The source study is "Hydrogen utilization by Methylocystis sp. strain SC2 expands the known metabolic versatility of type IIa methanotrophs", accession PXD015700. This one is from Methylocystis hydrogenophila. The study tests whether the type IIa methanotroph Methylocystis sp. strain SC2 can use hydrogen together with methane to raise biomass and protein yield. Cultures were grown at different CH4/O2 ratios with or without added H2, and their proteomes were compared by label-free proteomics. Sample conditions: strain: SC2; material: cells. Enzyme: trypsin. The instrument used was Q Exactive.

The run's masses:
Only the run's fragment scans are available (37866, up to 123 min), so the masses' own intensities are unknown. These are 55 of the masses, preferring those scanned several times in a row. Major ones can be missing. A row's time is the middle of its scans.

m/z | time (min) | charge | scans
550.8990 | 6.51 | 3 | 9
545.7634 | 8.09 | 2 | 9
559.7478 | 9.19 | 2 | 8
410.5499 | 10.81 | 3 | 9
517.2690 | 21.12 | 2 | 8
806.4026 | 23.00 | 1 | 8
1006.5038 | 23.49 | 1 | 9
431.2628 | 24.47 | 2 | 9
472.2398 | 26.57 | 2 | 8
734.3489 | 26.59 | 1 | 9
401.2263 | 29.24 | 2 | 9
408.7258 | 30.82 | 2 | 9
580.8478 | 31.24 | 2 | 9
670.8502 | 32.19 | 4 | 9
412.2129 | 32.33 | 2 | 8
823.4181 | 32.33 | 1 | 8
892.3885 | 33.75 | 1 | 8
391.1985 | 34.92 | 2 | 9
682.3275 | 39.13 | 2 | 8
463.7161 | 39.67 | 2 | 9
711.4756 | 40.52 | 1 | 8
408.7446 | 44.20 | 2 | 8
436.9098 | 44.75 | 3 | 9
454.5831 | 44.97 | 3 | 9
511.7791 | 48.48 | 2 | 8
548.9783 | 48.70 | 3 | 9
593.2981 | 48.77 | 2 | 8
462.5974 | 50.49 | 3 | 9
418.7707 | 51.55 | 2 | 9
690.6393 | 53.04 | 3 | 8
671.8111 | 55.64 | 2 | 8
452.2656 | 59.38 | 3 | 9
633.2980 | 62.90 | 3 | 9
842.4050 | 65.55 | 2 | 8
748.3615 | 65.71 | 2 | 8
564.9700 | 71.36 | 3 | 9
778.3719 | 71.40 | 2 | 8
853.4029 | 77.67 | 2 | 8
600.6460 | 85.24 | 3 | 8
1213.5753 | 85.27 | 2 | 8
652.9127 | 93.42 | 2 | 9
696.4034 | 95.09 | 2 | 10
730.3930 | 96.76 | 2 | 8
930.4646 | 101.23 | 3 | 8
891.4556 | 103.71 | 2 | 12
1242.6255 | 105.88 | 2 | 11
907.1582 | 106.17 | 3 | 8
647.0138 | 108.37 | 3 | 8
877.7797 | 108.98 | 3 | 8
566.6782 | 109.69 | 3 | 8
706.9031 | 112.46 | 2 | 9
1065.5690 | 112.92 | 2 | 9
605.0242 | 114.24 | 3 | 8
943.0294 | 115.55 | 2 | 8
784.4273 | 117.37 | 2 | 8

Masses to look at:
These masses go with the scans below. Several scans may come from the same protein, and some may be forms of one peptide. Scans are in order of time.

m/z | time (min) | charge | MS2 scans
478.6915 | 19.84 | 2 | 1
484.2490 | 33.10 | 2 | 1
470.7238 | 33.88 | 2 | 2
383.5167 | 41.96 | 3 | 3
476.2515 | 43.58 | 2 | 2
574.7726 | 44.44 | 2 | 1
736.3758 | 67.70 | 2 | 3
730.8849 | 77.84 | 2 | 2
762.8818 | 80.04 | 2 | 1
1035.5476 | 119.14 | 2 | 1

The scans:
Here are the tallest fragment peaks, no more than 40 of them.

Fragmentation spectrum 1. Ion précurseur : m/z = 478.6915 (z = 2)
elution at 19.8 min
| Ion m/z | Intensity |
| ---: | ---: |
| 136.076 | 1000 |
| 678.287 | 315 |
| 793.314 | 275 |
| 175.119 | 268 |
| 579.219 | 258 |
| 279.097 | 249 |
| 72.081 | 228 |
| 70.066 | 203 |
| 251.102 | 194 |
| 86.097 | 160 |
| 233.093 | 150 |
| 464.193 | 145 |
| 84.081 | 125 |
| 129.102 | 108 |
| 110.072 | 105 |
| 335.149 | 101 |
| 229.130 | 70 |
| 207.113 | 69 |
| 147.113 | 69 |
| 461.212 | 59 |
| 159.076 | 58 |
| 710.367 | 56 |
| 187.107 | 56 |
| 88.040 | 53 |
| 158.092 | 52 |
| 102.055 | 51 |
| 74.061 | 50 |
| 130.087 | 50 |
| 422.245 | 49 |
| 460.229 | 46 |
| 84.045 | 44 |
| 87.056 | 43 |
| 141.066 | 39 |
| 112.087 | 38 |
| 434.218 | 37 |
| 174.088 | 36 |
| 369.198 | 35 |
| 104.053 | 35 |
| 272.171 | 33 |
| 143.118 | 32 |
Top hit: YDVDEC[Carbamidomethyl]R [99%]
Explained peaks: 175.119: y1; 335.149: y2; 464.193: y3; 579.219: y4; 678.287: y5; 793.314: y6; 279.097: b2; 158.092: y1-NH3; 251.102: a2; 72.081: Imm-V; 84.045: Imm-E-H2O; 88.040: Imm-D; 102.055: Imm-E; 112.087: Imm-R-NH3; 136.076: Imm-Y

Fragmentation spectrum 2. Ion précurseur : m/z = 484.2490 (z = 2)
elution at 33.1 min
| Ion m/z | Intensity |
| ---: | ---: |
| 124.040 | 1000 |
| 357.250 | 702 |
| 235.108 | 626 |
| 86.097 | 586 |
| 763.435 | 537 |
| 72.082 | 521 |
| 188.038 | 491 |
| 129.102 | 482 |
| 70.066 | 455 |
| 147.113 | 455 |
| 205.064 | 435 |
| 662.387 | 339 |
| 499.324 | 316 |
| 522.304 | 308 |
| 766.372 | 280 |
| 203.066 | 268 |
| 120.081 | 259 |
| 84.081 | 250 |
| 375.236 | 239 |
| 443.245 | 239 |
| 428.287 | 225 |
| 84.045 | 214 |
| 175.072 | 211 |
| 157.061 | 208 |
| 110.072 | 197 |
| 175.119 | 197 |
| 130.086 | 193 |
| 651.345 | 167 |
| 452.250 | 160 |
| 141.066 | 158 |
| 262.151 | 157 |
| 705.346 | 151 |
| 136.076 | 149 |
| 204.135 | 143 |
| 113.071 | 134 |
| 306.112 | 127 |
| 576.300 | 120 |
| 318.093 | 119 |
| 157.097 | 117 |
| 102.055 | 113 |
Top hit: GM[Oxidation]TYAAPLK [99%]
Explained peaks: 147.113: y1; 357.250: y3; 428.287: y4; 499.324: y5; 662.387: y6; 763.435: y7; 205.064: b2; 306.112: b3; 129.102: y1-H2O; 130.086: y1-NH3; 141.066: b2-CH4SO; 452.250: precursor-CH4SO(2+); 70.066: Imm-P; 84.081: Imm-K-NH3; 86.097: Imm-L/I; 136.076: Imm-Y

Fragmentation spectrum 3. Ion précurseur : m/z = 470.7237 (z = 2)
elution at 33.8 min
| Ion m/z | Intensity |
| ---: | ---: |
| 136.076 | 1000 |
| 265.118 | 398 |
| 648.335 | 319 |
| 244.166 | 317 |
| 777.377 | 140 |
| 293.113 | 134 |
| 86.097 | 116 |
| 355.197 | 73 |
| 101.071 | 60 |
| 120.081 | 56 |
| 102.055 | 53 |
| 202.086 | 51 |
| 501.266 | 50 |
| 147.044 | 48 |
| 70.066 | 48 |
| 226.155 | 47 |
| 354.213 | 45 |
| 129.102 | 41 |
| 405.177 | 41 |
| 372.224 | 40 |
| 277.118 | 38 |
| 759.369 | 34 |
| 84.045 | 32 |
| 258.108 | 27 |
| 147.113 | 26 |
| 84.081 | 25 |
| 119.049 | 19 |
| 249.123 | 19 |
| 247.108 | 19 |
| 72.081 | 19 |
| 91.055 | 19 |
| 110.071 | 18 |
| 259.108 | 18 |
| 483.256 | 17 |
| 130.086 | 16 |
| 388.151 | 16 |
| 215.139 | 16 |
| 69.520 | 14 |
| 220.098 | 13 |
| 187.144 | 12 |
Top hit: YEFEQPK [99%]
Explained peaks: 147.113: y1; 244.166: y2; 372.224: y3; 501.266: y4; 648.335: y5; 777.377: y6; 293.113: b2; 129.102: y1-H2O; 130.086: y1-NH3; 226.155: y2-H2O; 354.213: y3-H2O; 355.197: y3-NH3; 483.256: y4-H2O; 759.369: y6-H2O; 265.118: a2; 249.123: internal EF-CO; 258.108: internal EQ; 259.108: internal EF-H2O; 277.118: internal EF; 405.177: internal FEQ; 70.066: Imm-P; 84.045: Imm-E-H2O; 84.081: Imm-K-NH3; 101.071: Imm-Q; 102.055: Imm-E; 120.081: Imm-F; 136.076: Imm-Y

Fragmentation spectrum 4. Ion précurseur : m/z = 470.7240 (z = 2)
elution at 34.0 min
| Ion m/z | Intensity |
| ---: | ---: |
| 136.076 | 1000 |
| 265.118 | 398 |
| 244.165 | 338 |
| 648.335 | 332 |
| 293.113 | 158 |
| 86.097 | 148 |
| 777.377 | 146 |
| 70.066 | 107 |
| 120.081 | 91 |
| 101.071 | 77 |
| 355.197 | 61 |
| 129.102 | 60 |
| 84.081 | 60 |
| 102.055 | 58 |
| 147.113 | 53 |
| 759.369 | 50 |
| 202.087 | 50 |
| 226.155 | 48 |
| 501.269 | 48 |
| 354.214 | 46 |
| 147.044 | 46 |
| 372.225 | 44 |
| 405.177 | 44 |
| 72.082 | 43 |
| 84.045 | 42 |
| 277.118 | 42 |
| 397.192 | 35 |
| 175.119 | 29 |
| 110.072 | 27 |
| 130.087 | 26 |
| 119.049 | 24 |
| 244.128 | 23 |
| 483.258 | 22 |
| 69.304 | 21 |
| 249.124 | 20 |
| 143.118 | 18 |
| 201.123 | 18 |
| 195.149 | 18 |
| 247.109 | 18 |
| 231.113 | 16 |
The same precursor as scan 3 and at about the same time. Shared peaks include that scan's b2, y1, y2, y3, y4, y5 and y6.
Top hit: YEFEQPK [99%]
Explained peaks: 147.113: y1; 244.165: y2; 372.225: y3; 501.269: y4; 648.335: y5; 777.377: y6; 293.113: b2; 129.102: y1-H2O; 130.087: y1-NH3; 226.155: y2-H2O; 354.214: y3-H2O; 355.197: y3-NH3; 483.258: y4-H2O; 759.369: y6-H2O; 265.118: a2; 249.124: internal EF-CO; 277.118: internal EF; 405.177: internal FEQ; 70.066: Imm-P; 84.045: Imm-E-H2O; 84.081: Imm-K-NH3; 101.071: Imm-Q; 102.055: Imm-E; 120.081: Imm-F; 136.076: Imm-Y

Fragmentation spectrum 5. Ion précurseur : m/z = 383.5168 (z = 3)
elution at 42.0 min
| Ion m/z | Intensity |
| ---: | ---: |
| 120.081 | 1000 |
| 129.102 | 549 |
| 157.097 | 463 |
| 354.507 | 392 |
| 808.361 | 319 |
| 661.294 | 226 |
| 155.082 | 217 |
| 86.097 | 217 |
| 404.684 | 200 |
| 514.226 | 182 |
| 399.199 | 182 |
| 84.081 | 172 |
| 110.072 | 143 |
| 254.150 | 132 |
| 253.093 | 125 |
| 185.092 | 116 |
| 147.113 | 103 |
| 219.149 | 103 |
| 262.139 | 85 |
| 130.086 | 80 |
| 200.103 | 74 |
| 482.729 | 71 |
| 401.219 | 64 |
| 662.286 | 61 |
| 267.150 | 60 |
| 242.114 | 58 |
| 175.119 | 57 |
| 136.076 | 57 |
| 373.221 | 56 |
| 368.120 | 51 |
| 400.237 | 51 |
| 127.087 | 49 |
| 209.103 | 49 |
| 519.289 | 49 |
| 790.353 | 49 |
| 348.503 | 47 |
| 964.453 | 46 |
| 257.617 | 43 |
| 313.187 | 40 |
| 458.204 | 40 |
Top hit: SPGVFFDHDK [99%]
Explained peaks: 147.113: y1; 262.139: y2; 399.199: y3; 200.103: y3(2+); 514.226: y4; 257.617: y4(2+); 661.294: y5; 808.361: y6; 404.684: y6(2+); 964.453: y8; 482.729: y8(2+); 354.507: y9(3+); 185.092: b2; 242.114: b3; 129.102: y1-H2O; 130.086: y1-NH3; 790.353: y6-H2O; 157.097: a2; 127.087: internal PG-CO; 155.082: internal PG; 253.093: internal DH; 254.150: internal PGV; 368.120: internal DHD; 401.219: internal PGVF; 84.081: Imm-K-NH3; 110.072: Imm-H; 120.081: Imm-F

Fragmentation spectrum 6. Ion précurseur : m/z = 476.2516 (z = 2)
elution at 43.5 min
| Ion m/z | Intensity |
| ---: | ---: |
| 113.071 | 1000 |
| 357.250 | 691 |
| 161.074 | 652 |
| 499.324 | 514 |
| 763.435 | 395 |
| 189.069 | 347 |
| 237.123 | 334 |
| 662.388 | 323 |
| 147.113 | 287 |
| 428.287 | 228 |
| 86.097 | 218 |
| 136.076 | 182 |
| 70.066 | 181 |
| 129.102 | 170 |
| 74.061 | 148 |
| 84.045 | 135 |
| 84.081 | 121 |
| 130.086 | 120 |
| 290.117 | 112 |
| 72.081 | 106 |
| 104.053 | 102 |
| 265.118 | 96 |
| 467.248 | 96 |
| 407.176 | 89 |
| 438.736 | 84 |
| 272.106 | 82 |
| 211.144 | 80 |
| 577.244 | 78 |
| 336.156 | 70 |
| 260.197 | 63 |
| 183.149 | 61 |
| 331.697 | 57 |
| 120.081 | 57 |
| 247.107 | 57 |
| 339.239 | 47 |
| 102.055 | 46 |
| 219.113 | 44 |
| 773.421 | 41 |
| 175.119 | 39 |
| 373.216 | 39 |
Compared with scan 2, this peptide measures about 15.99 Da lighter. Shared peaks include scan 2's y1, y3, y4, y5, y6 and y7. Moved by the same mass: that scan's b2 to 189.069, b3 to 290.117.
Top hit: GMTYAAPLK [99%]
Explained peaks: 147.113: y1; 260.197: y2; 357.250: y3; 428.287: y4; 499.324: y5; 662.388: y6; 331.697: y6(2+); 763.435: y7; 189.069: b2; 290.117: b3; 129.102: y1-H2O; 130.086: y1-NH3; 339.239: y3-H2O; 373.216: y7-H2O(2+); 438.736: y8-H2O(2+); 272.106: b3-H2O; 577.244: b6-H2O; 161.074: a2; 467.248: precursor-H2O(2+); 183.149: internal PL-CO; 211.144: internal PL; 237.123: internal TY-CO; 247.107: internal TY-H2O; 265.118: internal TY; 336.156: internal TYA; 70.066: Imm-P; 74.061: Imm-T; 84.081: Imm-K-NH3; 86.097: Imm-L/I; 104.053: Imm-M; 136.076: Imm-Y

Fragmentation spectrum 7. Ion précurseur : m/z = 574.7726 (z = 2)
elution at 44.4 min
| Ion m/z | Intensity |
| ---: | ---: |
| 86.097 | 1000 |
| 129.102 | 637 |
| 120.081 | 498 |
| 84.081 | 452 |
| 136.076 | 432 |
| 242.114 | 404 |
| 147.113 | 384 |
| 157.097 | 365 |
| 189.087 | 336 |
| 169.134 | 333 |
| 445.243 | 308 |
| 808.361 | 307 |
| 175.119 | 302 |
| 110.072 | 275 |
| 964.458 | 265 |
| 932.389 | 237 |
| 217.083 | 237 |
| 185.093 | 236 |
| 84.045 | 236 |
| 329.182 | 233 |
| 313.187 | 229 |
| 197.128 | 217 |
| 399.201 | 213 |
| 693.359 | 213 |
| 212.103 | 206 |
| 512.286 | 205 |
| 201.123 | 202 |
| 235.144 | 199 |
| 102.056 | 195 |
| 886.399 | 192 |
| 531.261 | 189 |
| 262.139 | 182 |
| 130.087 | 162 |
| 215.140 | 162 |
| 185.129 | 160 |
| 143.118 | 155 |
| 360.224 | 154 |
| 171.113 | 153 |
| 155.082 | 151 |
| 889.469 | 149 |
The same neutral mass as scan 5, in a different charge state, but 2 min later. The peaks in common include that scan's b2, b3, y1, y2, y3, y6 and y8.
Top hit: SPGVFFDHDK [99%]
Explained peaks: 147.113: y1; 262.139: y2; 399.201: y3; 808.361: y6; 964.458: y8; 531.261: y9(2+); 185.093: b2; 242.114: b3; 129.102: y1-H2O; 130.087: y1-NH3; 157.097: a2; 84.081: Imm-K-NH3; 110.072: Imm-H; 120.081: Imm-F

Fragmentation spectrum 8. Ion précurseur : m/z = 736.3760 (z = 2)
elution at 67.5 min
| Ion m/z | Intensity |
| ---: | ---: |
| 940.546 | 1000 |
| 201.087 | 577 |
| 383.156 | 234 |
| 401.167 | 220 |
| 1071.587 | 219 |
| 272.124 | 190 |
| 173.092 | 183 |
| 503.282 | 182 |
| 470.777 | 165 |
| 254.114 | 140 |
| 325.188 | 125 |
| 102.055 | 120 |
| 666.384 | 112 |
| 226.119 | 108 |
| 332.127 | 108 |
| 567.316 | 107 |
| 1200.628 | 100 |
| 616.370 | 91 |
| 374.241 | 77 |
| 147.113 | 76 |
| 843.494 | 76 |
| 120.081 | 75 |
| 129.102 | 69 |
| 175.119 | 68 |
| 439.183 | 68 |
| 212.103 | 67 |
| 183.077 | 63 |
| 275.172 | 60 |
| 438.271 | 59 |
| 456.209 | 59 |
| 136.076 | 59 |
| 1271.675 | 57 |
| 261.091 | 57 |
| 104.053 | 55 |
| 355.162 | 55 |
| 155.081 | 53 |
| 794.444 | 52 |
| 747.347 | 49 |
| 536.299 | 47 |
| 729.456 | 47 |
Top hit: EAAEMPNLIEVQK [99%]
Explained peaks: 147.113: y1; 275.172: y2; 374.241: y3; 503.282: y4; 616.370: y5; 729.456: y6; 843.494: y7; 940.546: y8; 470.777: y8(2+); 1071.587: y9; 536.299: y9(2+); 1200.628: y10; 1271.675: y11; 201.087: b2; 272.124: b3; 401.167: b4; 129.102: y1-H2O; 183.077: b2-H2O; 254.114: b3-H2O; 383.156: b4-H2O; 102.055: a1; 173.092: a2; 212.103: internal PN; 261.091: internal EM; 325.188: internal PNL; 332.127: internal AEM; 438.271: internal PNLI; 567.316: internal PNLIE; 666.384: internal PNLIEV; 104.053: Imm-M

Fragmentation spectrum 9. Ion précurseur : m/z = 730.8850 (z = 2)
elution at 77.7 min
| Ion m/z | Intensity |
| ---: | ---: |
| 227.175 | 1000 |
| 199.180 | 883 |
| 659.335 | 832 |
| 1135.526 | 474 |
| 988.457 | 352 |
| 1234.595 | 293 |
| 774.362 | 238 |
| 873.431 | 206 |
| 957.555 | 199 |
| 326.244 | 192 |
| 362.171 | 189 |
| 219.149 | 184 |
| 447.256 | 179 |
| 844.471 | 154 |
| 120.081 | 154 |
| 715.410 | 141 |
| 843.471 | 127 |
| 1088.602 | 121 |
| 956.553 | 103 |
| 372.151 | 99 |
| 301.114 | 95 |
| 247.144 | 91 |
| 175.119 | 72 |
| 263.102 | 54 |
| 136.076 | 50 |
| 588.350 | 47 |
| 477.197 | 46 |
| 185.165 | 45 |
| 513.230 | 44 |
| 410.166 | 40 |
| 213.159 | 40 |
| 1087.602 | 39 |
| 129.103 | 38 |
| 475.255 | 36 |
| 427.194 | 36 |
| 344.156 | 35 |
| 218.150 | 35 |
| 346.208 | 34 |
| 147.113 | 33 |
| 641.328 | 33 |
Top hit: LIVFDVDPDTQAK [99%]
Explained peaks: 147.113: y1; 218.150: y2; 346.208: y3; 447.256: y4; 659.335: y6; 774.362: y7; 873.431: y8; 988.457: y9; 1135.526: y10; 1234.595: y11; 227.175: b2; 326.244: b3; 129.103: y1-H2O; 641.328: y6-H2O; 199.180: a2; 185.165: internal IV-CO; 213.159: internal IV; 219.149: internal VF-CO; 247.144: internal VF; 263.102: internal FD; 362.171: internal VFD; 475.255: internal IVFD; 477.197: internal FDVD; 513.230: internal PDTQA; 120.081: Imm-F

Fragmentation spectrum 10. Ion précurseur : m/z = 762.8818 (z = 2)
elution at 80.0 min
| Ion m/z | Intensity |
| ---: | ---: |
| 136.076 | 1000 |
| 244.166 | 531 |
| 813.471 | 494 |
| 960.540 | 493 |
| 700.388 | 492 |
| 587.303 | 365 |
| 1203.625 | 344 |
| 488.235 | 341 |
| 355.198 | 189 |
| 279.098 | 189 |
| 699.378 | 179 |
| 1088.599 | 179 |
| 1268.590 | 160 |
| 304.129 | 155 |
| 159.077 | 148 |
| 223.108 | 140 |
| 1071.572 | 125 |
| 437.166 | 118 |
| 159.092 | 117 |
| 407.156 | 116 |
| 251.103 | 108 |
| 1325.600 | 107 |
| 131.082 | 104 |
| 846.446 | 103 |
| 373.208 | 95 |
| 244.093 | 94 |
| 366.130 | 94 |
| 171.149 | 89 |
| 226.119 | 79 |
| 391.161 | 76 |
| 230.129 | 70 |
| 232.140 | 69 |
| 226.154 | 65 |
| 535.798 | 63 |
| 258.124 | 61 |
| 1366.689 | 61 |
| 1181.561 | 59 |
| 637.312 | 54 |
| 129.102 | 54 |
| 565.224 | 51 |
Top hit: ASYDQFLLVDEPK [99%]
Explained peaks: 244.166: y2; 373.208: y3; 488.235: y4; 587.303: y5; 700.388: y6; 813.471: y7; 960.540: y8; 1088.599: y9; 1203.625: y10; 1366.689: y11; 159.077: b2; 437.166: b4; 565.224: b5; 129.102: y1-H2O; 226.154: y2-H2O; 355.198: y3-H2O; 1071.572: y9-NH3; 535.798: y9-H2O(2+); 304.129: b3-H2O; 131.082: a2; 223.108: internal SY-CO; 244.093: internal DQ; 251.103: internal SY; 279.098: internal YD; 366.130: internal SYD; 391.161: internal DQF; 407.156: internal YDQ; 136.076: Imm-Y

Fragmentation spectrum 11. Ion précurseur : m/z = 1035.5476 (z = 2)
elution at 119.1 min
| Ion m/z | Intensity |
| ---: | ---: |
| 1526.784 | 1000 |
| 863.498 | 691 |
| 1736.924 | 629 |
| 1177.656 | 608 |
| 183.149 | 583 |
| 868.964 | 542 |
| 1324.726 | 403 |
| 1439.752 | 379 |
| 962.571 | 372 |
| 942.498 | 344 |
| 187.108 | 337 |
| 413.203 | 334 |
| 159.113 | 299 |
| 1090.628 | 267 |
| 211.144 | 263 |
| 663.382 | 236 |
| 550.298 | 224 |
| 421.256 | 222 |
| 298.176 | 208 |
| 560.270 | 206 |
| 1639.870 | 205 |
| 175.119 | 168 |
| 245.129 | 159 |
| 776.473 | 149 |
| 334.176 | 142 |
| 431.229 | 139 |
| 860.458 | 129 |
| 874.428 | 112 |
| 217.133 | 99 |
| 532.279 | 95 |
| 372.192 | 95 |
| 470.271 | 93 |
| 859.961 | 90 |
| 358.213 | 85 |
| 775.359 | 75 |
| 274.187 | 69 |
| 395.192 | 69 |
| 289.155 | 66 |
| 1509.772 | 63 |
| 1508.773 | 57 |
Top hit: SVFPISDFSQVSLLEFVR [99%]
Explained peaks: 175.119: y1; 274.187: y2; 421.256: y3; 550.298: y4; 663.382: y5; 776.473: y6; 863.498: y7; 962.571: y8; 1090.628: y9; 1177.656: y10; 1324.726: y11; 1439.752: y12; 1526.784: y13; 1639.870: y14; 1736.924: y15; 868.964: y15(2+); 942.498: y16(2+); 187.108: b2; 334.176: b3; 431.229: b4; 1508.773: y13-H2O; 859.961: y15-H2O(2+); 860.458: y15-NH3(2+); 159.113: a2; 183.149: internal PI-CO; 211.144: internal PI; 217.133: internal FP-CO; 245.129: internal FP; 298.176: internal PIS; 358.213: internal FPI; 413.203: internal PISD; 560.270: internal PISDF; 1509.772: y13-H2O M+1

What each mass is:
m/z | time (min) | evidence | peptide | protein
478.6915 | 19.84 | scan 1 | YDVDEC[Carbamidomethyl]R | rpoB
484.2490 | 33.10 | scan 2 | GM[Oxidation]TYAAPLK | rpoB
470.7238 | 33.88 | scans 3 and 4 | YEFEQPK | rpoB
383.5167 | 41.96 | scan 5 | SPGVFFDHDK | rpoB
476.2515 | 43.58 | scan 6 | GMTYAAPLK | rpoB
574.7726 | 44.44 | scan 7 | SPGVFFDHDK | rpoB
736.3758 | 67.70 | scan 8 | EAAEMPNLIEVQK | rpoB
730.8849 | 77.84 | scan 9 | LIVFDVDPDTQAK | rpoB
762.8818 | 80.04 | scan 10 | ASYDQFLLVDEPK | rpoB
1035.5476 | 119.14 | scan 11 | SVFPISDFSQVSLLEFVR | rpoB

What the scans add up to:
- Scans 1, 2, 3, 4, 5, 6, 7, 8, 9, 10 and 11: 8 peptides of DNA-directed RNA polymerase subunit beta (rpoB, A0ABX6EIZ4, Methylocystis rosea). These scans cover residues 24-49, 63-94, 97-105, 110-122 and 162-171 of its 1378 residues.